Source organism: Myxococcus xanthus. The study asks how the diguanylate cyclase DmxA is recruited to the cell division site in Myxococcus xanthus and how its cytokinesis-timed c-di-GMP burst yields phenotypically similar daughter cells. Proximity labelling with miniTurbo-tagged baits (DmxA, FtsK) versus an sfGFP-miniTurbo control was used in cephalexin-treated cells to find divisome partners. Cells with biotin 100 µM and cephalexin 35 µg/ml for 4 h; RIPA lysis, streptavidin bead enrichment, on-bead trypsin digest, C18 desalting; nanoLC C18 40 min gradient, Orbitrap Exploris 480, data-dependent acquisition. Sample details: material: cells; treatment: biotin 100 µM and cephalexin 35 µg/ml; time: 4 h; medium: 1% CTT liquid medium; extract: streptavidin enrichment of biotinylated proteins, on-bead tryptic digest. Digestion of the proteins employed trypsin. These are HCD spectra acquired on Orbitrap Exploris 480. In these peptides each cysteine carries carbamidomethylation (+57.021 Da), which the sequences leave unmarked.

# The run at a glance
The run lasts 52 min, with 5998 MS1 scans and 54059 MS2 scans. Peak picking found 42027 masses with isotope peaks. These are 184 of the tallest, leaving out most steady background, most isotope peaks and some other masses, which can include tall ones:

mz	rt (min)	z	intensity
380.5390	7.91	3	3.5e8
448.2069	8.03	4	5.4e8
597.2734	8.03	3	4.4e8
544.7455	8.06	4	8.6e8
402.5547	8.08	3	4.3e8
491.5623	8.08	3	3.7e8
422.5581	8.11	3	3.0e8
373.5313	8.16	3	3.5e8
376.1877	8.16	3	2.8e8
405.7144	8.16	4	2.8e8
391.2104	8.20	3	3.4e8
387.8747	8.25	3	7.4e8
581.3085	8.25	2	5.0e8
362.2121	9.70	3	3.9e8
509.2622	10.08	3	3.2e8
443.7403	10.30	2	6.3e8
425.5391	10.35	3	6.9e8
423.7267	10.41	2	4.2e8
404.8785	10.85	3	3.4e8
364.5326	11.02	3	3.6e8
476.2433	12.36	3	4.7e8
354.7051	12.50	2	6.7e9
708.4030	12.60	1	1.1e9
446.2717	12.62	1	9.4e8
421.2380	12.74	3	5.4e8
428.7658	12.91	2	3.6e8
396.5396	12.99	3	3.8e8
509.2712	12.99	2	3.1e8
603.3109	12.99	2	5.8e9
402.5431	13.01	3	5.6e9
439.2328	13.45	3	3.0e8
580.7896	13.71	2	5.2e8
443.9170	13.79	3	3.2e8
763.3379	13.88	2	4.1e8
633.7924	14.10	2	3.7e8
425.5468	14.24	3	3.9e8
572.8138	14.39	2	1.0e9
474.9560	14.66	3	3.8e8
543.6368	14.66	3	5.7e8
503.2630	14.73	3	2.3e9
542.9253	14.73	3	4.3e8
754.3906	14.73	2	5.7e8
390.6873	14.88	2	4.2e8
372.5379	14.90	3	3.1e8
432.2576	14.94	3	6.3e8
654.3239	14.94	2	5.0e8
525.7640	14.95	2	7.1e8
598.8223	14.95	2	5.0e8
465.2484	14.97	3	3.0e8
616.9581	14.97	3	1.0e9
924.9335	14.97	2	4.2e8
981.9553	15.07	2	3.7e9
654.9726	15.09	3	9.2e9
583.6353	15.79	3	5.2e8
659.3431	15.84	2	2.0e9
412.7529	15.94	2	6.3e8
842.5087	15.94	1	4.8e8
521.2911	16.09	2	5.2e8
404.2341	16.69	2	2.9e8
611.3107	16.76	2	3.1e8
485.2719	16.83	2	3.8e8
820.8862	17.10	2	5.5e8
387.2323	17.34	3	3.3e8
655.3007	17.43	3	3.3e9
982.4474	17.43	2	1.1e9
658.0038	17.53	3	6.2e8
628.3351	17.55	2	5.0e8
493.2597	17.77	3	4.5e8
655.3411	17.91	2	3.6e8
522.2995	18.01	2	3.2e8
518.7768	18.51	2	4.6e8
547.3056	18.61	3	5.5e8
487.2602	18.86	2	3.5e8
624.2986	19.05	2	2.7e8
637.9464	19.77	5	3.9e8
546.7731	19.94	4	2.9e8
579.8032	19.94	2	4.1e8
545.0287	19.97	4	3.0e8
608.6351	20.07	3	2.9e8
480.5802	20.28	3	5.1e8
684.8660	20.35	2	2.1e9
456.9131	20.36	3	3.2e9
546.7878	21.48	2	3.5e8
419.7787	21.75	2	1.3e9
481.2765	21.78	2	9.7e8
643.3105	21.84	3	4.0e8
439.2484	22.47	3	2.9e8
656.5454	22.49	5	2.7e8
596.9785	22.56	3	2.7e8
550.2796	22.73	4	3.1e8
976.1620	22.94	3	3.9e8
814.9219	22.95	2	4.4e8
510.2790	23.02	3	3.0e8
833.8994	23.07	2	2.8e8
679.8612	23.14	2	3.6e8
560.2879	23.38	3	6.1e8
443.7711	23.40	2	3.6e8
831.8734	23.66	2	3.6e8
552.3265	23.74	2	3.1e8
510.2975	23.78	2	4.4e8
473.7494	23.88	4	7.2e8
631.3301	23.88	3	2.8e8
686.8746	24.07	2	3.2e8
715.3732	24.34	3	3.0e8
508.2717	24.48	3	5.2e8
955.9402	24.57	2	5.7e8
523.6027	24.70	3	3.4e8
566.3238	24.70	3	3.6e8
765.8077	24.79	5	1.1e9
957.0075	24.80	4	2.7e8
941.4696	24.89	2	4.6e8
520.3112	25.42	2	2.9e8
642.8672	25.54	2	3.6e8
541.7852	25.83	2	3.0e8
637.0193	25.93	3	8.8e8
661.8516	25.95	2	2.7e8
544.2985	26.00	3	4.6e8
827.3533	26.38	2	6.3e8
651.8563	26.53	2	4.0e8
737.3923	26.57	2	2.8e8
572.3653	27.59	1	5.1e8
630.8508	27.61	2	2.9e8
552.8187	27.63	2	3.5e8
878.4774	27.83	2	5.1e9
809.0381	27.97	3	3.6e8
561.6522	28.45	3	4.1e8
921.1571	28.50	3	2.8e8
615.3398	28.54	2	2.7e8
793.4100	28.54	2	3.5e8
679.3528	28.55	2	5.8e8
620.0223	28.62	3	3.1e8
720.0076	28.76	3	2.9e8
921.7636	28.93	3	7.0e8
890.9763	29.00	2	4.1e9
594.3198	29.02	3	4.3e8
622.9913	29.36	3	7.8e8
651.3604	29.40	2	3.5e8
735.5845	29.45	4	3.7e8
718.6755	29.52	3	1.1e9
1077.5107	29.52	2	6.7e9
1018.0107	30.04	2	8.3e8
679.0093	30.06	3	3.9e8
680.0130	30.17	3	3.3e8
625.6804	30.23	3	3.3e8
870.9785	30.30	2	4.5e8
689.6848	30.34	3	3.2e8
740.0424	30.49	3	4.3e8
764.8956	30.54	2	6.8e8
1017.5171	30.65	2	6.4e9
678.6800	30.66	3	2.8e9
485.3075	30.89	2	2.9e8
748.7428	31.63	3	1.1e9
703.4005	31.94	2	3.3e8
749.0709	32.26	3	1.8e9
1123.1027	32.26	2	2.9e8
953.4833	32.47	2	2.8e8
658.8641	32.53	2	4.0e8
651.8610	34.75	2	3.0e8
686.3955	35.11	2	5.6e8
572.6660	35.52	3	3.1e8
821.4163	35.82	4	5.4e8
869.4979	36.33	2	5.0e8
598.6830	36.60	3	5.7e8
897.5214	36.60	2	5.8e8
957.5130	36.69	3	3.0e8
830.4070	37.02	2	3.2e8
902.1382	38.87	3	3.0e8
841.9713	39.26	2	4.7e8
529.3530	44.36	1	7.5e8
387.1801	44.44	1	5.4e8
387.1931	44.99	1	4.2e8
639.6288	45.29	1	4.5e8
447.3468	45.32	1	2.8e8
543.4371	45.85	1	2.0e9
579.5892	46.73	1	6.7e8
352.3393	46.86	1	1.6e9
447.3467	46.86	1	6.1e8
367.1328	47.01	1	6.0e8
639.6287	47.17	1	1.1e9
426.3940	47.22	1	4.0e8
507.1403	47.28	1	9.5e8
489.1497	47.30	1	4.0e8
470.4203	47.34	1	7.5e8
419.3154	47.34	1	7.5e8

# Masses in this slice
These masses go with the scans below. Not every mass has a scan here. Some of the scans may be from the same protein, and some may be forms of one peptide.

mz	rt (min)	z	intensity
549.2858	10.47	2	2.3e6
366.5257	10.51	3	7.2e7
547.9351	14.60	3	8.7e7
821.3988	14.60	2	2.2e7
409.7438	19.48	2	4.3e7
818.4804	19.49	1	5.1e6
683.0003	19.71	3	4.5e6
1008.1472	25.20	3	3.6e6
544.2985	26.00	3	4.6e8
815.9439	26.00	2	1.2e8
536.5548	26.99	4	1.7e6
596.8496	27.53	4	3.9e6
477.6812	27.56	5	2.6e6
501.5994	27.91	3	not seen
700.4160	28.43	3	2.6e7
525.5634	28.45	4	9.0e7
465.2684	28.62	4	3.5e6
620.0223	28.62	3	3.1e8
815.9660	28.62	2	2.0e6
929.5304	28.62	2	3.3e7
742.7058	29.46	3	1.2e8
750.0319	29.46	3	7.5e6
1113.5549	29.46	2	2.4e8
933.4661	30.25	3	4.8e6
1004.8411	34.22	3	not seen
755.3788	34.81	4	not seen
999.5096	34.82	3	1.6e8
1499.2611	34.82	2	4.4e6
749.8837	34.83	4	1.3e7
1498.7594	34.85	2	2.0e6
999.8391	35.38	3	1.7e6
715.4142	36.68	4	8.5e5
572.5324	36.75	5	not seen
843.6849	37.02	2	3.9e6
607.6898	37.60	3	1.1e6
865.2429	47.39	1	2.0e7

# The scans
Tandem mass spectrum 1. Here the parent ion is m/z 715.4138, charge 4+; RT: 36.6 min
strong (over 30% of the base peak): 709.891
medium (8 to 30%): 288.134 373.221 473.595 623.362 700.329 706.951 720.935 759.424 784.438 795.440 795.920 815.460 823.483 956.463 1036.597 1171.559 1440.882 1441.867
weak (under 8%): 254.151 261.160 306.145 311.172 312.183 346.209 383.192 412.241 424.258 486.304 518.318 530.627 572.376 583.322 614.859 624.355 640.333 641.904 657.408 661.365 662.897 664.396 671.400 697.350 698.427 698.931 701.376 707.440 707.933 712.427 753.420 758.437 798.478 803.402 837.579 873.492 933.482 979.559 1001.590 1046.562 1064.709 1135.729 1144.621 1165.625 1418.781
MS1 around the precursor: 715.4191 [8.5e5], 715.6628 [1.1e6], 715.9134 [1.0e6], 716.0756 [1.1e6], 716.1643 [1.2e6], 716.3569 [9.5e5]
Marked peaks: {"373.221": "y3 +PTR", "486.304": "y4 +I", "623.362": "y5 +H", "312.183": "y5^2", "823.483": "y7 +TV", "412.241": "y7^2", "979.559": "y9 +GV", "1036.597": "y10 +G", "1165.625": "y11 +E", "583.322": "y11^2", "661.365": "y13^2 +GV", "1418.781": "y14 +P", "709.891": "y14^2", "473.595": "y14^3", "759.424": "y15^2 +V", "306.145": "b3 +GTF", "873.492": "b8", "1001.590": "b9 +K", "614.859": "b11^2 +NL", "671.400": "b12^2 +L", "1440.882": "b13 +V", "720.935": "b13^2", "701.376": "y14-17^2", "288.134": "b3-18", "662.897": "b12-17^2", "712.427": "b13-17^2", "254.151": "internal-VPG", "383.192": "internal-PGVE"}
Candidate: GTFANIRLKNLLVPGVEGGVTVHIPTR
Match probability: 0.99
Alternative assignments: none in contention
Protein: Aconitate hydratase (acnA, Q1DCK3)

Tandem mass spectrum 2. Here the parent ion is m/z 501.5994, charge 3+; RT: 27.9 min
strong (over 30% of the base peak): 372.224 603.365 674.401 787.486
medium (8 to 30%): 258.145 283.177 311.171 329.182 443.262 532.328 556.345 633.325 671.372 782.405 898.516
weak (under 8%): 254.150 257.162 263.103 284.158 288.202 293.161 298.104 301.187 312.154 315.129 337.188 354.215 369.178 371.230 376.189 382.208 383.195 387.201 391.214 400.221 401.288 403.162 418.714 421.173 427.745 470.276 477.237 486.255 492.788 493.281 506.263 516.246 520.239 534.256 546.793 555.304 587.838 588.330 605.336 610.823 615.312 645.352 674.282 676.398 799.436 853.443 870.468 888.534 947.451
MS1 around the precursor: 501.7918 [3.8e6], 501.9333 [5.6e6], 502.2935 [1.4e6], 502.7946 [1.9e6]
Marked peaks: {"372.224": "y3 +PQK", "443.262": "y4 +A", "556.345": "y5 +L", "671.372": "y6 +D", "799.436": "y7 +Q", "400.221": "y7^2", "870.468": "y8 +A", "263.103": "b2 +FD", "376.189": "b3 +I", "477.237": "b4 +T", "534.256": "b5 +G", "633.325": "b6 +V", "947.451": "b9 +AQD", "257.162": "y2-18", "258.145": "y2-17", "354.215": "y3-18", "782.405": "y7-17", "391.214": "y7-18^2", "853.443": "y8-17", "555.304": "y11-18^2", "516.246": "b5-18", "615.312": "b6-18", "506.263": "a5", "315.129": "internal-AQD", "371.230": "internal-ITGV"}
Candidate: FDITGVAQDLAPQK
Match probability: 0.99
Alternative assignments: none in contention
Protein: Aconitate hydratase (acnA, Q1DCK3)
Probably co-isolated: NTLAAMLIR (2+), giving y2 288.202, b3 329.182, y3 401.288, y4 532.328, y5 603.365, y6 674.401, y7 787.486, y8 888.534

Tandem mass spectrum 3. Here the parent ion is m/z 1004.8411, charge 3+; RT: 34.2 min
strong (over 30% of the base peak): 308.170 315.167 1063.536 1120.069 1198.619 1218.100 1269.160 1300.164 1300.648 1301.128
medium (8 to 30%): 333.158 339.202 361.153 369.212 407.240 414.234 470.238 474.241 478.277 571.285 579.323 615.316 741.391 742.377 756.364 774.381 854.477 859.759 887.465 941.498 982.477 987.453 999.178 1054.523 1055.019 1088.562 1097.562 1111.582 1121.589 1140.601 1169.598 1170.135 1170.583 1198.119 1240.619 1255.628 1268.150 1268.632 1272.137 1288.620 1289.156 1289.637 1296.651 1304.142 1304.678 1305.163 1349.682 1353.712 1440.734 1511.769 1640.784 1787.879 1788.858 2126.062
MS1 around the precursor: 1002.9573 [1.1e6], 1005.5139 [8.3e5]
Marked peaks: {"470.238": "y4", "571.285": "y5 +T", "741.391": "y7 +GL", "854.477": "y8 +L", "941.498": "y9 +S", "1140.601": "y11 +AQ", "1255.628": "y12 +D", "1440.734": "y14 +GQ", "1511.769": "y15 +A", "756.364": "y15^2", "1640.784": "y16 +E", "1787.879": "y17 +F", "2126.062": "y20 +PLQ", "1063.536": "y20^2", "1120.069": "y21^2 +L", "1169.598": "y22^2 +V", "1198.119": "y23^2 +G", "1300.164": "y25^2 +GM[Oxidation]", "1349.682": "y26^2 +V", "315.167": "b3 +SNL", "414.234": "b4 +V", "774.381": "b8", "887.465": "b9 +L", "1054.523": "y20-18^2", "1055.019": "y20-17^2", "1268.150": "y25-64^2", "999.178": "precursor-17^3", "339.202": "internal-PLQ", "361.153": "internal-VGM[Oxidation]G", "615.316": "internal-PLQFE", "1198.619": "y23^2 M+1"}
Candidate: SNLVGM[Oxidation]GVLPLQFEAGQDAQSLGLTGHEK
Match probability: 0.99
Alternative assignments: none in contention
Protein: Aconitate hydratase (acnA, Q1DCK3)
Probably co-isolated: GIHVATPVFDGAQETEIHALLDEGQLPR (3+), giving b3 308.170, b4 407.240, b5 478.277, b6 579.323

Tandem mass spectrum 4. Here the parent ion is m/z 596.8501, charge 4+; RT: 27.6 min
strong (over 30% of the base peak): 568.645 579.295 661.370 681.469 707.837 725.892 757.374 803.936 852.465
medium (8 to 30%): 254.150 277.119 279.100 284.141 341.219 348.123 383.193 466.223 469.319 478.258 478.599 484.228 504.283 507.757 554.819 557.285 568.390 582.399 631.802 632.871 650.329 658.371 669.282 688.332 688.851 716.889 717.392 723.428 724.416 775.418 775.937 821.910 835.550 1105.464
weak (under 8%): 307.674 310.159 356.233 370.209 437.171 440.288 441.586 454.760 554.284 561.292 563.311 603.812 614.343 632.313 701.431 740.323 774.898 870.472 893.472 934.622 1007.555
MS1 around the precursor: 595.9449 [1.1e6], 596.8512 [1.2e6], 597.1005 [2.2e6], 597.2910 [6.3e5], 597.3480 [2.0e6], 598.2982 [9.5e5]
Marked peaks: {"658.371": "y5", "454.760": "y7^2 +HI", "1007.555": "y8 +V", "504.283": "y8^2", "554.819": "y9^2 +T", "370.209": "y9^3", "632.871": "y11^2 +GV", "661.370": "y12^2 +G", "725.892": "y13^2 +E", "775.418": "y14^2 +V", "803.936": "y15^2 +G", "852.465": "y16^2 +P", "568.645": "y16^3", "356.233": "b3 +LKN", "469.319": "b4 +L", "582.399": "b5 +L", "681.469": "b6 +V", "835.550": "b8 +PG", "934.622": "b9 +V", "716.889": "y13-18^2", "717.392": "y13-17^2", "893.472": "y17-17^2", "254.150": "internal-VPG", "341.219": "internal-NLL", "383.193": "internal-PGVE", "440.288": "internal-NLLV"}
Candidate: LKNLLVPGVEGGVTVHIPTRER
Match probability: 0.99
Alternative assignments: none in contention
Protein: Aconitate hydratase (acnA, Q1DCK3)

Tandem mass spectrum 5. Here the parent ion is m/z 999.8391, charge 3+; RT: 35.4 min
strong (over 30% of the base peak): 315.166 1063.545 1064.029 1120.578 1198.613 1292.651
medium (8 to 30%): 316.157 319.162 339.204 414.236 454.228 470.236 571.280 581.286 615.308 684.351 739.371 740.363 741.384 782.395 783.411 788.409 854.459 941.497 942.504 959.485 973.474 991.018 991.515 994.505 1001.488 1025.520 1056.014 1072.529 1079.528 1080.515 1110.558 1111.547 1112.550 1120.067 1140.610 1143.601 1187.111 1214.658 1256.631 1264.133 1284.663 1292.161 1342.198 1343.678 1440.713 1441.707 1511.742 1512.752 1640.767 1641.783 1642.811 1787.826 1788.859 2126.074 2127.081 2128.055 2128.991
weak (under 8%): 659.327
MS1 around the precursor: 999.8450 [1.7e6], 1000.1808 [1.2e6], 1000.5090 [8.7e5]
Compared with scan 3, the neutral mass is about 15.01 Da lighter. Recurring here: scan 3's b3, b4, y4, y5, y7, y8, y9 and y11. Moved by the same mass, divided by the ion's charge: scan 3's y25^2 to 1292.651, y26^2 to 1342.198.
Marked peaks: {"470.236": "y4", "571.280": "y5 +T", "741.384": "y7 +GL", "854.459": "y8 +L", "941.497": "y9 +S", "1140.610": "y11 +AQ", "1441.707": "y14 +GQ[Deamidated]D", "1512.752": "y15 +A", "1641.783": "y16 +E", "1788.859": "y17 +F", "2127.081": "y20 +PLQ", "1064.029": "y20^2", "1120.578": "y21^2 +L", "1198.613": "y23^2 +GV", "1264.133": "y24^2 +M", "1292.651": "y25^2 +G", "1342.198": "y26^2 +V", "315.166": "b3 +SNL", "414.236": "b4 +V", "659.327": "b7 +GMG", "1111.547": "y21-18^2", "454.228": "b5-17", "740.363": "b8-18", "2126.074": "b21-18", "339.204": "internal-PLQ", "942.504": "y9 M+1"}
Candidate: SNLVGMGVLPLQFEAGQ[Deamidated]DAQSLGLTGHEK
Match probability: 0.70
Alternative assignments: SNLVGMGVLPLQFEAGQDAQ[Deamidated]SLGLTGHEK, 0.10
The fragments leave the site open.
Protein: Aconitate hydratase (acnA, Q1DCK3)

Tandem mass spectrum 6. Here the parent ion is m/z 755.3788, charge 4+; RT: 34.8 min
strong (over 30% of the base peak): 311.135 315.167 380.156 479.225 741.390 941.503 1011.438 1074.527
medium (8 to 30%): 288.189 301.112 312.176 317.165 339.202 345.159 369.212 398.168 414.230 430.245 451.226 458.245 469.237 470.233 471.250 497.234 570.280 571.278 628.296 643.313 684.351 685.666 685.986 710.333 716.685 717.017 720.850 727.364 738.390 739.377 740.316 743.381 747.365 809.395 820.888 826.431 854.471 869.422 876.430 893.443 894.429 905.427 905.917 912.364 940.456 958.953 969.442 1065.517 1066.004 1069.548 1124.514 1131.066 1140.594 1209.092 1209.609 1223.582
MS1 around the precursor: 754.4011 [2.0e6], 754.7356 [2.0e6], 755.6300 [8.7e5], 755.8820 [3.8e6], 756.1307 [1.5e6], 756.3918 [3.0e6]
Compared with scan 3, the neutral mass is about 5.98 Da heavier. Recurring here: scan 3's b3, b4, y4, y5, y7, y8, y9 and y11.
Marked peaks: {"470.233": "y4", "571.278": "y5 +T", "684.351": "y6 +L", "741.390": "y7 +G", "854.471": "y8 +L", "941.503": "y9 +S", "1069.548": "y10 +Q", "1140.594": "y11 +A", "720.850": "y14^2 +GQD", "905.427": "y17^2 +FE[Cation:Na]A", "969.442": "y18^2 +Q", "1074.527": "y20^2 +PL", "716.685": "y20^3", "1131.066": "y21^2 +L", "1209.092": "y23^2 +GV", "315.167": "b3 +SNL", "414.230": "b4 +V", "471.250": "b5 +G", "747.365": "y15-18^2", "1065.517": "y20-18^2", "1066.004": "y20-17^2", "301.112": "internal-GQD", "339.202": "internal-PLQ", "345.159": "internal-VGMG", "717.017": "y20^3 M+1"}
Candidate: SNLVGMGVLPLQFEAGQDAQSLGLTGHEK with a sodium ion in place of a proton (+21.982 Da); the site is not settled
Match probability: 0.90
Alternative assignments: none in contention
Protein: Aconitate hydratase (acnA, Q1DCK3)

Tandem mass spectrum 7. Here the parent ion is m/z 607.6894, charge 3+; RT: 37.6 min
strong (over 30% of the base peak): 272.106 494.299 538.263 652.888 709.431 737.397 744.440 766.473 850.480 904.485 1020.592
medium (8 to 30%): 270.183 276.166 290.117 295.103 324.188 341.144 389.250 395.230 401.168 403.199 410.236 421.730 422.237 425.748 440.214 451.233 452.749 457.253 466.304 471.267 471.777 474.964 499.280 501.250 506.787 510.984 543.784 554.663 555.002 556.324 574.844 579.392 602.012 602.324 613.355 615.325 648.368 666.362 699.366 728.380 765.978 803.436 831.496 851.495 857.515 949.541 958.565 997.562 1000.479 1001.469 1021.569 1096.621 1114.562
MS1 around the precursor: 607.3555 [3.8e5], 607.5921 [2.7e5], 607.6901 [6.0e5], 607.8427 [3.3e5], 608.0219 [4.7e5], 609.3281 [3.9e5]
Marked peaks: {"451.233": "y3 +FER", "538.263": "y4 +S", "666.362": "y5 +K", "737.397": "y6 +A", "850.480": "y7 +I", "425.748": "y7^2", "949.541": "y8 +V", "1020.592": "y9 +A", "574.844": "y10^2 +K", "652.888": "y12^2 +GV", "709.431": "y13^2 +L", "765.978": "y14^2 +L", "510.984": "y14^3", "831.496": "y15^2 +M", "554.663": "y15^3", "290.117": "b3 +GTM", "403.199": "b4 +L", "272.106": "b3-18", "270.183": "internal-LGV", "555.002": "y15^3 M+1", "766.473": "y14^2 M+1"}
Candidate: GTMLLGVKAVIAKSFER selected as M+1
Match probability: 0.99
Alternative assignments: none in contention
Protein: Aconitate hydratase (acnA, Q1DCK3)

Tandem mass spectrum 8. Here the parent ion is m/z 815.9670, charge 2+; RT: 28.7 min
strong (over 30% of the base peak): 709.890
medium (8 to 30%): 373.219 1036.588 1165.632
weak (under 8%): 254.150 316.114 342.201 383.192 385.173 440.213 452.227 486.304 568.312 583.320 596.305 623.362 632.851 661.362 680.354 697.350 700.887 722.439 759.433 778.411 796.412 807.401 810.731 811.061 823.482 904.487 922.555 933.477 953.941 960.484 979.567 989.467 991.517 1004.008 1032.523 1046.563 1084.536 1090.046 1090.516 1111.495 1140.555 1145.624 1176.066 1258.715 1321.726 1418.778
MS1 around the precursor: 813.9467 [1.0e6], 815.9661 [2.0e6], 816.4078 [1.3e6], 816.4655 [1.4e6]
Compared with scan 1, the neutral mass is about 1227.71 Da lighter. The peaks in common include scan 1's y9, y10, y11, y11^2, y13^2, y14, y14^2 and y15^2.
Marked peaks: {"373.219": "y3 +PTR", "486.304": "y4 +I", "623.362": "y5 +H", "823.482": "y7 +TV", "922.555": "y8 +V", "979.567": "y9 +G", "1036.588": "y10 +G", "1165.632": "y11 +E", "583.320": "y11^2", "632.851": "y12^2 +V", "1321.726": "y13 +G", "661.362": "y13^2", "1418.778": "y14 +P", "709.890": "y14^2", "759.433": "y15^2 +V", "1145.624": "b12", "1258.715": "b13 +I", "700.887": "y14-18^2", "254.150": "internal-VPG", "383.192": "internal-PGVE", "440.213": "internal-PGVEG"}
Candidate: LVPGVEGGVTVHIPTR
Match probability: 0.99
Alternative assignments: none in contention
Protein: Aconitate hydratase (acnA, Q1DCK3)

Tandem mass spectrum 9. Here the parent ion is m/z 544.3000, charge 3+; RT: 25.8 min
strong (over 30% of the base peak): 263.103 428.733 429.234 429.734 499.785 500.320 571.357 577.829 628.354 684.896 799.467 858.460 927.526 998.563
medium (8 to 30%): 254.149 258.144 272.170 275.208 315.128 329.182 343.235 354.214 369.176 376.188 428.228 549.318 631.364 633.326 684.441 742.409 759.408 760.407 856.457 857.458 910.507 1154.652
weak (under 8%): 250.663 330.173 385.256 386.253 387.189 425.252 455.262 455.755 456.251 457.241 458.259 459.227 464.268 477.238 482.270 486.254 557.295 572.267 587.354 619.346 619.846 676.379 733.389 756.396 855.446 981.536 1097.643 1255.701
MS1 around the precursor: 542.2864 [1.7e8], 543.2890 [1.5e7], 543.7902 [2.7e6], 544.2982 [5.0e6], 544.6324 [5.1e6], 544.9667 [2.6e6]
Against scan 2, the neutral mass is about 128.10 Da heavier. Shared peaks include that scan's b2, b3, b4 and b6. Shifted by that mass: scan 2's y3 to 500.320 (y4 here), y4 to 571.357 (y5 here), y5 to 684.441 (y6 here), y6 to 799.467 (y7 here), y7 to 927.526 (y8 here).
Marked peaks: {"275.208": "y2 +KK", "500.320": "y4 +PQ", "250.663": "y4^2", "571.357": "y5 +A", "684.441": "y6 +L", "799.467": "y7 +D", "927.526": "y8 +Q", "464.268": "y8^2", "998.563": "y9 +A", "499.785": "y9^2", "549.318": "y10^2 +V", "1154.652": "y11 +G", "577.829": "y11^2", "1255.701": "y12 +T", "628.354": "y12^2", "684.896": "y13^2 +I", "742.409": "y14^2 +D", "263.103": "b2 +FD", "376.188": "b3 +I", "477.238": "b4 +T", "633.326": "b6 +GV", "385.256": "y3-18", "910.507": "y8-17", "455.262": "y8-18^2", "455.755": "y8-17^2", "981.536": "y9-17", "619.346": "y12-18^2", "619.846": "y12-17^2", "676.379": "y13-17^2", "459.227": "b4-18", "258.144": "internal-TGV", "315.128": "internal-AQD", "329.182": "internal-TGVA", "354.214": "internal-PQK", "387.189": "internal-DITG", "425.252": "internal-APQK"}
Candidate: FDITGVAQDLAPQKK
Match probability: 0.99
Alternative assignments: none in contention
Protein: Aconitate hydratase (acnA, Q1DCK3)

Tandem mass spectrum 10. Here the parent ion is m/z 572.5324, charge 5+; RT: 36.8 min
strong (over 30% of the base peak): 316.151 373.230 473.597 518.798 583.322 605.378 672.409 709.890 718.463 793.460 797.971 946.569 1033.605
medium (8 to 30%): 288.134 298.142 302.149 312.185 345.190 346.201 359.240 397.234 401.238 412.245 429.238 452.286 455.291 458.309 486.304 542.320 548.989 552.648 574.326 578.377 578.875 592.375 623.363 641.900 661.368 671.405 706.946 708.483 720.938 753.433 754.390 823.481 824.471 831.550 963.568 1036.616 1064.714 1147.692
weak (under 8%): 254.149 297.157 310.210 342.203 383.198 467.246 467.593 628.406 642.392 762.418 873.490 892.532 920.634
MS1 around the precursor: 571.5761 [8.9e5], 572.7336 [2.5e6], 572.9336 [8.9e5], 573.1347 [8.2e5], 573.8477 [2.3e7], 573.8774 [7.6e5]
The same neutral mass as scan 1, at another charge and at about the same time. Recurring here: that scan's y5, y5^2, y7, y7^2, y11^2, y13^2, y14^2 and y14^3.
Marked peaks: {"486.304": "y4", "623.363": "y5 +H", "312.185": "y5^2", "823.481": "y7 +TV", "412.245": "y7^2", "518.798": "y10^2 +GGV", "346.201": "y10^3", "583.322": "y11^2 +E", "661.368": "y13^2 +GV", "709.890": "y14^2 +P", "473.597": "y14^3", "873.490": "b8", "671.405": "b12^2", "720.938": "b13^2 +V", "797.971": "b15^2 +PG", "288.134": "b3-18", "254.149": "internal-VPG", "310.210": "internal-LVP"}
Candidate: GTFANIRLKNLLVPGVEGGVTVHIPTR
Match probability: 0.90
Alternative assignments: none in contention
Protein: Aconitate hydratase (acnA, Q1DCK3)
Probably co-isolated: APGFPVLAAVPHIIEGK (3+), giving b8 753.433, y7 793.460, b9 824.471, y9 963.568, y11 1147.692

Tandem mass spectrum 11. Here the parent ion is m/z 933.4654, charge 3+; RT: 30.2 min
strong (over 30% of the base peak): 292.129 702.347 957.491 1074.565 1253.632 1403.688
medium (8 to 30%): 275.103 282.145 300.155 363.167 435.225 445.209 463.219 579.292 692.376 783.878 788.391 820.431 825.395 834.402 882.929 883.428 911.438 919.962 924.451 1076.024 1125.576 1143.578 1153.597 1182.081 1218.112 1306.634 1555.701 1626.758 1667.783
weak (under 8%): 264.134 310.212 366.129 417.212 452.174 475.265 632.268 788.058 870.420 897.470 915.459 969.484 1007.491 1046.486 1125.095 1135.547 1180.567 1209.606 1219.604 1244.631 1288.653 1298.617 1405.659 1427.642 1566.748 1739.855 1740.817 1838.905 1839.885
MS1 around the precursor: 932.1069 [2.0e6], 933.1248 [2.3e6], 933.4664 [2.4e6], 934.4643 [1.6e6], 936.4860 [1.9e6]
Marked peaks: {"475.265": "y4", "417.212": "y7^2 +SRD", "1135.547": "y11", "1298.617": "y12 +Y", "1427.642": "y13 +E", "1555.701": "y15 +GA", "1626.758": "y16 +A", "1739.855": "y17 +L", "870.420": "y17^2", "1838.905": "y18 +V", "919.962": "y18^2", "969.484": "y19^2 +V", "1074.565": "y21^2 +PL", "1125.095": "y22^2 +T", "1153.597": "y23^2 +G", "1218.112": "y24^2 +E", "1253.632": "y25^2 +A", "292.129": "b2 +YQ", "363.167": "b3 +A", "911.438": "y18-17^2", "1209.606": "y24-17^2", "1244.631": "y25-18^2", "275.103": "b2-17", "632.268": "b6-18", "264.134": "a2", "310.212": "internal-PLV"}
Candidate: YQAEGTPLVVLAGAEYGTGSSRDWAAK selected as M+1
Match probability: 0.99
Alternative assignments: none in contention
Protein: Aconitate hydratase (acnA, Q1DCK3)

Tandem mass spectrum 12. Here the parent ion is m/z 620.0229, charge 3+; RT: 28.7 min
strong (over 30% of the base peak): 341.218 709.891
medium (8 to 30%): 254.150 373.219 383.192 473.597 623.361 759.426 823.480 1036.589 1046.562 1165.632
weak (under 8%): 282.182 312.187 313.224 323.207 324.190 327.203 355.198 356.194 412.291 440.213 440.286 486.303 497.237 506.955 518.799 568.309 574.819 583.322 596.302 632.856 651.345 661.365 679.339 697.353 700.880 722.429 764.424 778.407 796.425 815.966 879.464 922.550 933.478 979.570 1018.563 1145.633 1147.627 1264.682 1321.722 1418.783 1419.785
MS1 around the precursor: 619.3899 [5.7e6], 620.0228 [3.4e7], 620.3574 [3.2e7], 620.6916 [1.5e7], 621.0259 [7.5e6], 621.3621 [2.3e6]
Relative to scan 8, the neutral mass is about 227.13 Da heavier. The two peak together, so the shorter may have broken off the longer in the ion source. Shared peaks include that scan's y11, y11^2, y12^2, y13, y13^2, y14, y14^2 and y15^2.
Marked peaks: {"373.219": "y3 +PTR", "486.303": "y4 +I", "623.361": "y5 +H", "312.187": "y5^2", "722.429": "y6 +V", "823.480": "y7 +T", "922.550": "y8 +V", "979.570": "y9 +G", "1036.589": "y10 +G", "518.799": "y10^2", "1165.632": "y11 +E", "583.322": "y11^2", "632.856": "y12^2 +V", "1321.722": "y13 +G", "661.365": "y13^2", "1418.783": "y14 +P", "709.891": "y14^2", "759.426": "y15^2 +V", "815.966": "y16^2 +L", "341.218": "b3 +NLL", "440.286": "b4 +V", "356.194": "y3-17", "1147.627": "y11-18", "700.880": "y14-18^2", "323.207": "b3-18", "324.190": "b3-17", "1018.563": "b11-17", "313.224": "a3", "412.291": "a4", "254.150": "internal-VPG", "383.192": "internal-PGVE", "440.213": "internal-PGVEG", "497.237": "internal-PGVEGG", "1419.785": "y14 M+1"}
Candidate: NLLVPGVEGGVTVHIPTR
Match probability: 0.99
Alternative assignments: none in contention
Protein: Aconitate hydratase (acnA, Q1DCK3)

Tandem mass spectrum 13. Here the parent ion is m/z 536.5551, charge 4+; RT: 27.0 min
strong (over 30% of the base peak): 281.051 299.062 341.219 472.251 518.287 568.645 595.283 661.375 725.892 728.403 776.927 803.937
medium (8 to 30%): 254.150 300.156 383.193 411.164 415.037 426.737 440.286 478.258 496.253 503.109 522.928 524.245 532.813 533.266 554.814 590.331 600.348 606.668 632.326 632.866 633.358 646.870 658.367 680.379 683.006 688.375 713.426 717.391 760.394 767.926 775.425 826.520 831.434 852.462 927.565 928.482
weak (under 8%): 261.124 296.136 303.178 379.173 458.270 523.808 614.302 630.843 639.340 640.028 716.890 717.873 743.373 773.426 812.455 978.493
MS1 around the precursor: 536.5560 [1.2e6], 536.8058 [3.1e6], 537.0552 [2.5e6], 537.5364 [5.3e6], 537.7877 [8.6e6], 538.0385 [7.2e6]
Compared with scan 4, the neutral mass is about 241.18 Da lighter. The peaks in common include scan 4's y9^2, y11^2, y12^2, y13^2, y14^2, y15^2, y16^2 and y16^3. Shifted by that mass: scan 4's b5 to 341.219 (b3 here), b6 to 440.286 (b4 here).
Marked peaks: {"658.367": "y5", "554.814": "y9^2", "632.866": "y11^2 +GV", "661.375": "y12^2 +G", "725.892": "y13^2 +E", "775.425": "y14^2 +V", "803.937": "y15^2 +G", "852.462": "y16^2 +P", "568.645": "y16^3", "341.219": "b3 +NLL", "440.286": "b4 +V", "716.890": "y13-18^2", "254.150": "internal-VPG", "383.193": "internal-PGVE", "717.391": "y13-18^2 M+1"}
Candidate: NLLVPGVEGGVTVHIPTRER
Match probability: 0.90
Alternative assignments: none in contention
Protein: Aconitate hydratase (acnA, Q1DCK3)
Probably co-isolated: SHADLAPYIDHTLLKPEAR (4+), giving b3 296.136, b4 411.164, y4 472.251, b5 524.245, b6 595.283, y5 600.348, y6 713.426, y7 826.520, y8 927.565

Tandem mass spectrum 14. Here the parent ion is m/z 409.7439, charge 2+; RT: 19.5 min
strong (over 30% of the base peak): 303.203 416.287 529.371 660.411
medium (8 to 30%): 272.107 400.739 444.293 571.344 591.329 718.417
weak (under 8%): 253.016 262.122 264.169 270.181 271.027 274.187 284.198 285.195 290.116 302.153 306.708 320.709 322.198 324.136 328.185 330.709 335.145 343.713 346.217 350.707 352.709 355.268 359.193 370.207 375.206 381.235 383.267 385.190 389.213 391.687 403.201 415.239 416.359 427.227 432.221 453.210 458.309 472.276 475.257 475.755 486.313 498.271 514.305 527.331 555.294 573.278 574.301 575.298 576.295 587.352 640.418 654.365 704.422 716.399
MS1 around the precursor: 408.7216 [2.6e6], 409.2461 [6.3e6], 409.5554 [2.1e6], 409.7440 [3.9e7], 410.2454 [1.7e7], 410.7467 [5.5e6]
Marked peaks: {"303.203": "y3 +GVK", "416.287": "y4 +L", "529.371": "y5 +L", "660.411": "y6 +M", "330.709": "y6^2", "381.235": "y7^2 +T", "290.116": "b3 +GTM", "403.201": "b4 +L", "322.198": "y6-17^2", "272.107": "b3-18", "385.190": "b4-18", "498.271": "b5-18", "555.294": "b6-18", "654.365": "b7-18", "262.122": "a3", "375.206": "a4", "400.739": "precursor-18^2", "270.181": "internal-LGV", "284.198": "internal-LLG", "383.267": "internal-LLGV", "415.239": "internal-MLLG"}
Candidate: GTMLLGVK
Match probability: 0.99
Alternative assignments: none in contention
Protein: Aconitate hydratase (acnA, Q1DCK3)

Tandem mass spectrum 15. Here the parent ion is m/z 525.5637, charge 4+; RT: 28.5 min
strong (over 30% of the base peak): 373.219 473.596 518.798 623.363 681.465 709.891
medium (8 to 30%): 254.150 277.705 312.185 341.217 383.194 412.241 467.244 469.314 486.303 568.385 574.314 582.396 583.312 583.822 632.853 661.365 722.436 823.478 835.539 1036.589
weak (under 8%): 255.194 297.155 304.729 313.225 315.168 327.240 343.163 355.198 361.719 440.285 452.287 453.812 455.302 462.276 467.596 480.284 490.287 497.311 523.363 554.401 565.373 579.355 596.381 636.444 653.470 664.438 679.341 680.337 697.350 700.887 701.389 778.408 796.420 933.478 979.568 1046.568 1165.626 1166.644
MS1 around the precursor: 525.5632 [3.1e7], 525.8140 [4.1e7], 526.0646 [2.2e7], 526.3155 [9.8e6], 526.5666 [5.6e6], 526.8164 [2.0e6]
Relative to scan 12, the neutral mass is about 241.18 Da heavier. The peaks in common include scan 12's y7, y9, y10, y10^2, y11, y12^2, y13^2 and y14^2. Shifted by that mass: scan 12's b3 to 582.396 (b5 here), b4 to 681.465 (b6 here).
Marked peaks: {"373.219": "y3 +PTR", "486.303": "y4 +I", "623.363": "y5 +H", "312.185": "y5^2", "722.436": "y6 +V", "361.719": "y6^2", "823.478": "y7 +T", "412.241": "y7^2", "979.568": "y9 +GV", "490.287": "y9^2", "1036.589": "y10 +G", "518.798": "y10^2", "1165.626": "y11 +E", "632.853": "y12^2 +V", "661.365": "y13^2 +G", "709.891": "y14^2 +P", "473.596": "y14^3", "469.314": "b4", "582.396": "b5 +L", "681.465": "b6 +V", "835.539": "b8 +PG", "574.314": "y11-18^2", "700.887": "y14-18^2", "452.287": "b4-17", "565.373": "b5-17", "664.438": "b6-17", "554.401": "a5", "653.470": "a6", "254.150": "internal-VPG", "315.168": "internal-GGVT", "341.217": "internal-NLL", "343.163": "internal-GVEG", "383.194": "internal-PGVE", "440.285": "internal-NLLV", "701.389": "y14-18^2 M+1"}
Candidate: LKNLLVPGVEGGVTVHIPTR
Match probability: 0.99
Alternative assignments: none in contention
Protein: Aconitate hydratase (acnA, Q1DCK3)

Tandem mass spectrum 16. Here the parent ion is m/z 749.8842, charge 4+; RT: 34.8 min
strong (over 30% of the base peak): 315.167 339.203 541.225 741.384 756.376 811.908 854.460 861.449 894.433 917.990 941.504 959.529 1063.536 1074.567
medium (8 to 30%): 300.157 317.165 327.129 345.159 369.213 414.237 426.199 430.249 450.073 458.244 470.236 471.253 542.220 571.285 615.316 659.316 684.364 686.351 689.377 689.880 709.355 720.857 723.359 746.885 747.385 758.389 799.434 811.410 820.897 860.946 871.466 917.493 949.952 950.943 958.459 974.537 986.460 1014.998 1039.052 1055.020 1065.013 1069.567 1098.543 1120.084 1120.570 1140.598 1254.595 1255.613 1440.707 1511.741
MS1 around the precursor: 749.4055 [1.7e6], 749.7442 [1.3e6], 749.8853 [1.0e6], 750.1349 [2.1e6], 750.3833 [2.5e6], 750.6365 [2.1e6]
Against scan 3, this peptide measures about 15.99 Da lighter. Recurring here: scan 3's y9, y11, y12, y14, y15, y15^2, y20^2 and y21^2. Moved by the same mass: scan 3's b8 to 758.389, b9 to 871.466.
Marked peaks: {"470.236": "y4", "571.285": "y5 +T", "684.364": "y6 +L", "741.384": "y7 +G", "854.460": "y8 +L", "941.504": "y9 +S", "1069.567": "y10 +Q", "1140.598": "y11 +A", "1255.613": "y12 +D", "1440.707": "y14 +GQ", "720.857": "y14^2", "1511.741": "y15 +A", "756.376": "y15^2", "820.897": "y16^2 +E", "894.433": "y17^2 +F", "958.459": "y18^2 +Q", "1014.998": "y19^2 +L", "1063.536": "y20^2 +P", "709.355": "y20^3", "1120.084": "y21^2 +L", "315.167": "b3 +SNL", "414.237": "b4 +V", "471.253": "b5 +G", "659.316": "b7 +MG", "758.389": "b8 +V", "871.466": "b9 +L", "949.952": "y18-17^2", "1055.020": "y20-17^2", "339.203": "internal-PLQ", "345.159": "internal-VGMG", "615.316": "internal-PLQFE", "686.351": "internal-PLQFEA"}
Candidate: SNLVGMGVLPLQFEAGQDAQSLGLTGHEK
Match probability: 0.99
Alternative assignments: none in contention
Protein: Aconitate hydratase (acnA, Q1DCK3)

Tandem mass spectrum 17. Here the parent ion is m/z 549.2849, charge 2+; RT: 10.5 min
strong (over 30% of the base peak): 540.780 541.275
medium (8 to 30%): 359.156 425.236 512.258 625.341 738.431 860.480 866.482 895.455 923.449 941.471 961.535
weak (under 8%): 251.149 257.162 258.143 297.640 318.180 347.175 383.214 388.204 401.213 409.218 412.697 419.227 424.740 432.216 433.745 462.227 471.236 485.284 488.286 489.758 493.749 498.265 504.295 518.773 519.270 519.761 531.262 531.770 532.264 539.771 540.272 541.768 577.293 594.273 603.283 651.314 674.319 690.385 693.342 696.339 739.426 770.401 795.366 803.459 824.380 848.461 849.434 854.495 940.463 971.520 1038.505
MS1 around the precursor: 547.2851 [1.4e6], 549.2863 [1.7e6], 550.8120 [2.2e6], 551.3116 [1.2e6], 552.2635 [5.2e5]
Marked peaks: {"504.295": "y4", "770.401": "y6 +HE", "941.471": "y8 +GN", "471.236": "y8^2", "594.273": "b5", "297.640": "b5^2", "693.342": "b6 +V", "347.175": "b6^2", "824.380": "b7 +M", "412.697": "b7^2", "923.449": "b8 +V", "462.227": "b8^2", "257.162": "y2-17", "388.204": "y3-17", "895.455": "a8", "540.272": "precursor-18^2", "540.780": "precursor-17^2"}
Candidate: RGNHEVMVR
Match probability: 0.99
Alternative assignments: none in contention
Protein: Aconitate hydratase (acnA, Q1DCK3)
Probably co-isolated: HTGIIGTTGGGK (2+), giving b4 409.218, y5 419.227, y7 577.293, y9 803.459, y10 860.480, y11 961.535

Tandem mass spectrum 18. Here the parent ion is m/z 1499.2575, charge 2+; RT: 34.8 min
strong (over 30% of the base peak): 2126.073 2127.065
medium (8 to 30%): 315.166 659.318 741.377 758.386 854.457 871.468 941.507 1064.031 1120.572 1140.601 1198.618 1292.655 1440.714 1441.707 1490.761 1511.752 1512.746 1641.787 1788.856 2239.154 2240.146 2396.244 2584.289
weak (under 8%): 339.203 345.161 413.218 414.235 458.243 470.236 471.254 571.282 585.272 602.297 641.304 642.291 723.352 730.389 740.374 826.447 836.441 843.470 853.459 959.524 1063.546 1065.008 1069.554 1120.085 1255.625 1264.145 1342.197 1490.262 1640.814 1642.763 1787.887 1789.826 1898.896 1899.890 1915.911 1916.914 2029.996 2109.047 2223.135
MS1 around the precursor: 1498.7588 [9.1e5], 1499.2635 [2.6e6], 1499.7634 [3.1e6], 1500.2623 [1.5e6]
Relative to scan 16, this peptide measures about 0.99 Da heavier. Recurring here: scan 16's y4, y5, y7, y8, y9, y10, y11 and y12. Shifted by that mass, divided by the ion's charge: that scan's y14 to 1441.707, y15 to 1512.746, y20^2 to 1064.031, y21^2 to 1120.572.
Marked peaks: {"413.218": "y3 +HEK", "470.236": "y4 +G", "571.282": "y5 +T", "741.377": "y7 +GL", "854.457": "y8 +L", "941.507": "y9 +S", "1069.554": "y10 +Q", "1140.601": "y11 +A", "1255.625": "y12 +D", "1441.707": "y14 +GQ[Deamidated]", "1512.746": "y15 +A", "1641.787": "y16 +E", "1788.856": "y17 +F", "1916.914": "y18 +Q", "2029.996": "y19 +L", "2127.065": "y20 +P", "1064.031": "y20^2", "2240.146": "y21 +L", "1120.572": "y21^2", "2396.244": "y23 +GV", "1198.618": "y23^2", "1264.145": "y24^2 +M", "2584.289": "y25 +G", "1292.655": "y25^2", "1342.197": "y26^2 +V", "315.166": "b3 +SNL", "414.235": "b4 +V", "471.254": "b5 +G", "602.297": "b6 +M", "659.318": "b7 +G", "758.386": "b8 +V", "871.468": "b9 +L", "1898.896": "y18-18", "1899.890": "y18-17", "2109.047": "y20-18", "2223.135": "y21-17", "585.272": "b6-17", "641.304": "b7-18", "642.291": "b7-17", "740.374": "b8-18", "853.459": "b9-18", "2126.073": "b21-18", "2239.154": "b22-18", "1490.262": "precursor-18^2", "1490.761": "precursor-17^2", "339.203": "internal-PLQ", "345.161": "internal-VGMG"}
Candidate: SNLVGMGVLPLQFEAGQ[Deamidated]DAQSLGLTGHEK
Match probability: 0.70
Alternative assignments: SNLVGMGVLPLQ[Deamidated]FEAGQDAQSLGLTGHEK, 0.15
The fragments leave the site open.
Protein: Aconitate hydratase (acnA, Q1DCK3)

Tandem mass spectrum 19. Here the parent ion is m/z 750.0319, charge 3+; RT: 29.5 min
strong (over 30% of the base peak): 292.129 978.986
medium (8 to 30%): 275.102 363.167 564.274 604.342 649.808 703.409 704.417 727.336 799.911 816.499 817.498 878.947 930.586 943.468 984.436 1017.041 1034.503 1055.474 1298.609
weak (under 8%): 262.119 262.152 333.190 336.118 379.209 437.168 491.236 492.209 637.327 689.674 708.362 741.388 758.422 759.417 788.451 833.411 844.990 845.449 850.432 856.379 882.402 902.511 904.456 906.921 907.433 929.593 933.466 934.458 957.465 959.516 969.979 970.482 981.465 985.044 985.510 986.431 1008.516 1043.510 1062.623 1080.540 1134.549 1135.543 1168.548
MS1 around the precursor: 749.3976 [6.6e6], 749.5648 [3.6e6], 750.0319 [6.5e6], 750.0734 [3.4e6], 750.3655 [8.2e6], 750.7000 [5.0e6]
Marked peaks: no assignments
Candidate: unknown

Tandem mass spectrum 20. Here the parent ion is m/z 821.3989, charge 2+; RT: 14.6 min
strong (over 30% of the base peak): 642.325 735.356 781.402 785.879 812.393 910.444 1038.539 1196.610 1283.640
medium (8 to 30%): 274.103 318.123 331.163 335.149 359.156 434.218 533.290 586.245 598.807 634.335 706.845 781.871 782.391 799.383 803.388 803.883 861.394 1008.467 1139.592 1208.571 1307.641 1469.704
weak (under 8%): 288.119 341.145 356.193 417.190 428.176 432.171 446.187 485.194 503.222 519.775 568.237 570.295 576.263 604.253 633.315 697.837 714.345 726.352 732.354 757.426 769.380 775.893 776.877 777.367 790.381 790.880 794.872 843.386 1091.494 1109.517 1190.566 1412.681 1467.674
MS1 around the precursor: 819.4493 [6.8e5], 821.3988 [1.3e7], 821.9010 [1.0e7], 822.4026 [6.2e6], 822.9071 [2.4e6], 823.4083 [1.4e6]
Marked peaks: {"335.149": "y2 +CR", "434.218": "y3 +V", "533.290": "y4 +V", "634.335": "y5 +T", "781.402": "y6 +F", "910.444": "y7 +E", "1038.539": "y8 +K", "519.775": "y8^2", "1139.592": "y9 +T", "570.295": "y9^2", "1196.610": "y10 +G", "598.807": "y10^2", "1283.640": "y11 +S", "642.325": "y11^2", "1412.681": "y12 +E", "706.845": "y12^2", "1469.704": "y13 +G", "735.356": "y13^2", "785.879": "y14^2 +T", "359.156": "b4", "446.187": "b5 +S", "604.253": "b7 +GT", "732.354": "b8 +K", "861.394": "b9 +E", "1008.467": "b10 +F", "1109.517": "b11 +T", "1208.571": "b12 +V", "1307.641": "b13 +V", "1467.674": "b14 +C", "318.123": "y2-17", "417.190": "y3-17", "633.315": "y11-18^2", "697.837": "y12-18^2", "726.352": "y13-18^2", "776.877": "y14-18^2", "777.367": "y14-17^2", "341.145": "b4-18", "428.176": "b5-18", "485.194": "b6-18", "586.245": "b7-18", "714.345": "b8-18", "843.386": "b9-18", "1091.494": "b11-18", "1190.566": "b12-18", "331.163": "a4", "576.263": "a7", "812.393": "precursor-18^2", "274.103": "internal-GES", "288.119": "internal-TGE"}
Candidate: ATGESGTKEFTVVCR
Match probability: 0.99
Alternative assignments: none in contention
Protein: Aconitate hydratase (acnA, Q1DCK3)

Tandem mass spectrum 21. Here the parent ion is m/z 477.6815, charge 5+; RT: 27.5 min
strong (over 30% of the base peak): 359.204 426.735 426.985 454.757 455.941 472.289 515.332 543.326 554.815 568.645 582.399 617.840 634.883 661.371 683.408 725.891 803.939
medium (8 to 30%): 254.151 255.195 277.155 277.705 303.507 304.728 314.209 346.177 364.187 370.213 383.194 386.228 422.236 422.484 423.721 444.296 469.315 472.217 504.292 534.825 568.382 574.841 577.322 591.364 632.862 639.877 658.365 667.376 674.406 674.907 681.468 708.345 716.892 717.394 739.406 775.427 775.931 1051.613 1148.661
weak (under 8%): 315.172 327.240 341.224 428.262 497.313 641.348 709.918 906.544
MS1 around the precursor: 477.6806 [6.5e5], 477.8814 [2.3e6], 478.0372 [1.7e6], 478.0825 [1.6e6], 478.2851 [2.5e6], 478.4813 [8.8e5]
Same neutral mass as scan 4, in a different charge state and at about the same time. Recurring here: that scan's y9^2, y9^3, y11^2, y12^2, y13^2, y14^2, y15^2 and y16^3.
Marked peaks: {"658.365": "y5", "386.228": "y6^2 +I", "454.757": "y7^2 +H", "303.507": "y7^3", "504.292": "y8^2 +V", "554.815": "y9^2 +T", "370.213": "y9^3", "632.862": "y11^2 +GV", "661.371": "y12^2 +G", "725.891": "y13^2 +E", "775.427": "y14^2 +V", "803.939": "y15^2 +G", "568.645": "y16^3 +P", "469.315": "b4", "582.399": "b5 +L", "681.468": "b6 +V", "716.892": "y13-18^2", "254.151": "internal-VPG", "383.194": "internal-PGVE", "717.394": "y13-18^2 M+1", "775.931": "y14^2 M+1"}
Candidate: LKNLLVPGVEGGVTVHIPTRER
Match probability: 0.99
Alternative assignments: none in contention
Protein: Aconitate hydratase (acnA, Q1DCK3)

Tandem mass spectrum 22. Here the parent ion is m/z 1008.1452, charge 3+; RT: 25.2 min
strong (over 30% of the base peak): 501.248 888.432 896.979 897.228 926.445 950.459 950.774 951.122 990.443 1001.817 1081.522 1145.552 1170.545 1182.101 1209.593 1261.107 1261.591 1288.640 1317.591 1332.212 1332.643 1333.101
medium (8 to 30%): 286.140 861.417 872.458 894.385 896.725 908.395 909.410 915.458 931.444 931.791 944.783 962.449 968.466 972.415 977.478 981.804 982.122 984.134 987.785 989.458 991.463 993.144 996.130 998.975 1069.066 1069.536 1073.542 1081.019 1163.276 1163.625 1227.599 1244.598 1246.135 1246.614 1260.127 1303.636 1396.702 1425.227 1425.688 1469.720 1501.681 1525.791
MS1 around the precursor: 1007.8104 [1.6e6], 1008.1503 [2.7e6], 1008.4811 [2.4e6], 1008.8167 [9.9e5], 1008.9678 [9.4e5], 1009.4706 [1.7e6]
Marked peaks: {"501.248": "y3 +YYR", "1170.545": "y9", "1081.019": "y17^2", "1145.552": "y18^2 +E", "1209.593": "y19^2 +K", "1260.127": "y20^2 +T", "1288.640": "y21^2 +G", "931.444": "y23^3 +ES", "950.459": "y24^3 +G", "984.134": "y25^3 +T", "926.445": "b17^2", "1261.107": "b23^2", "998.975": "y16-17^2", "990.443": "b10-18", "968.466": "b18-17^2", "1001.817": "precursor-18^3", "1081.522": "y17^2 M+1"}
Candidate: ATGESGTKEFTVVCRIDTPNELDYYR selected as M+1
Match probability: 0.90
Alternative assignments: none in contention
Protein: Aconitate hydratase (acnA, Q1DCK3)

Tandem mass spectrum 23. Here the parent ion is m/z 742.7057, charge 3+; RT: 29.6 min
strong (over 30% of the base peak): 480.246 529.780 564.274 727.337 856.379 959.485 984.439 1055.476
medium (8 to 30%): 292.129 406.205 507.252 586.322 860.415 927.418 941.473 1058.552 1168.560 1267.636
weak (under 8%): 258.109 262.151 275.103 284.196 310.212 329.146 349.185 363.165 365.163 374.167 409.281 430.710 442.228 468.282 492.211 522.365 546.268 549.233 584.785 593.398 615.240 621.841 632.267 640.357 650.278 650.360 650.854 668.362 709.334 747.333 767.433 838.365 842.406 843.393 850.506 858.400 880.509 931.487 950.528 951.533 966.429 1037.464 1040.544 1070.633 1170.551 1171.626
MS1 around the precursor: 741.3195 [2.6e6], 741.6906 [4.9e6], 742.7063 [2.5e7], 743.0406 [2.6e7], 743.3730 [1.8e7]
Marked peaks: {"262.151": "y2 +SR", "349.185": "y3 +S", "406.205": "y4 +G", "507.252": "y5 +T", "564.274": "y6 +G", "727.337": "y7 +Y", "856.379": "y8 +E", "927.418": "y9 +A", "984.439": "y10 +G", "1055.476": "y11 +A", "1168.560": "y12 +L", "584.785": "y12^2", "1267.636": "y13 +V", "292.129": "b2 +YQ", "363.165": "b3 +A", "492.211": "b4 +E", "549.233": "b5 +G", "650.278": "b6 +T", "747.333": "b7 +P", "860.415": "b8 +L", "959.485": "b9 +V", "1058.552": "b10 +V", "1171.626": "b11 +L", "546.268": "y6-18", "709.334": "y7-18", "838.365": "y8-18", "966.429": "y10-18", "1037.464": "y11-18", "275.103": "b2-17", "632.267": "b6-18", "842.406": "b8-18", "843.393": "b8-17", "941.473": "b9-18", "1040.544": "b10-18", "931.487": "a9", "258.109": "internal-AEG", "284.196": "internal-VLA", "310.212": "internal-PLV", "329.146": "internal-QAE", "409.281": "internal-PLVV", "522.365": "internal-PLVVL"}
Candidate: YQAEGTPLVVLAGAEYGTGSSR
Match probability: 0.99
Alternative assignments: none in contention
Protein: Aconitate hydratase (acnA, Q1DCK3)

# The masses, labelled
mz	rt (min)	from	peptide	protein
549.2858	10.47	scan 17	RGNHEVMVR	acnA
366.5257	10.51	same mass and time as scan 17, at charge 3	RGNHEVMVR	acnA
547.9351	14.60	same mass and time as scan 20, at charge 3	ATGESGTKEFTVVCR	acnA
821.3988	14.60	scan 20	ATGESGTKEFTVVCR	acnA
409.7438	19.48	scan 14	GTMLLGVK	acnA
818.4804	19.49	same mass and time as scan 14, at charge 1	GTMLLGVK	acnA
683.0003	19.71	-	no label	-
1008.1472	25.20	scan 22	ATGESGTKEFTVVCRIDTPNELDYYR selected as M+1	acnA
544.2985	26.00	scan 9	FDITGVAQDLAPQKK	acnA
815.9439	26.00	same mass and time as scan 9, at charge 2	FDITGVAQDLAPQKK	acnA
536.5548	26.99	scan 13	NLLVPGVEGGVTVHIPTRER	acnA
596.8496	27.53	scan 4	LKNLLVPGVEGGVTVHIPTRER	acnA
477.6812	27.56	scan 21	LKNLLVPGVEGGVTVHIPTRER	acnA
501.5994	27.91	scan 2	FDITGVAQDLAPQK	acnA
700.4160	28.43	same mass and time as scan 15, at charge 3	LKNLLVPGVEGGVTVHIPTR	acnA
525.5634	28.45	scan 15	LKNLLVPGVEGGVTVHIPTR	acnA
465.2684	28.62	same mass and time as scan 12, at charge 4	NLLVPGVEGGVTVHIPTR	acnA
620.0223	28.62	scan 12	NLLVPGVEGGVTVHIPTR	acnA
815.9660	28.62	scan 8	LVPGVEGGVTVHIPTR	acnA
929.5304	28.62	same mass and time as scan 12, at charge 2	NLLVPGVEGGVTVHIPTR	acnA
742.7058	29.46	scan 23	YQAEGTPLVVLAGAEYGTGSSR	acnA
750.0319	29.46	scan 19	no label	-
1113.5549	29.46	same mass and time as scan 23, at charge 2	YQAEGTPLVVLAGAEYGTGSSR	acnA
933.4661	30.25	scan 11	YQAEGTPLVVLAGAEYGTGSSRDWAAK selected as M+1	acnA
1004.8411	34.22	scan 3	SNLVGM[Oxidation]GVLPLQFEAGQDAQSLGLTGHEK	acnA
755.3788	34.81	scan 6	SNLVGMGVLPLQFEAGQDAQSLGLTGHEK plus a sodium ion in place of a proton (+21.982 Da), site not determined	acnA
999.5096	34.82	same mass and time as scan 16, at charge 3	SNLVGMGVLPLQFEAGQDAQSLGLTGHEK	acnA
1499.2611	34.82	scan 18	SNLVGMGVLPLQFEAGQ[Deamidated]DAQSLGLTGHEK (site uncertain)	acnA
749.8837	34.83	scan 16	SNLVGMGVLPLQFEAGQDAQSLGLTGHEK	acnA
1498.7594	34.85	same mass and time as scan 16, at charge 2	SNLVGMGVLPLQFEAGQDAQSLGLTGHEK	acnA
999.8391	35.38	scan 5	SNLVGMGVLPLQFEAGQ[Deamidated]DAQSLGLTGHEK (site uncertain)	acnA
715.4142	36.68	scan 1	GTFANIRLKNLLVPGVEGGVTVHIPTR	acnA
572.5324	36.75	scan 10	GTFANIRLKNLLVPGVEGGVTVHIPTR	acnA
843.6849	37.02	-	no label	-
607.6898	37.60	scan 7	GTMLLGVKAVIAKSFER selected as M+1	acnA
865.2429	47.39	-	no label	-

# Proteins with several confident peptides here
- Scans 1, 2, 3, 4, 5, 6, 7, 8, 9, 10, 11, 12, 13, 14, 15, 16, 17, 18, 20, 21, 22 and 23: 16 peptides of Aconitate hydratase (acnA, Q1DCK3). These scans cover residues 727-764, 774-817, 821-864 and 869-894 of its 909 residues.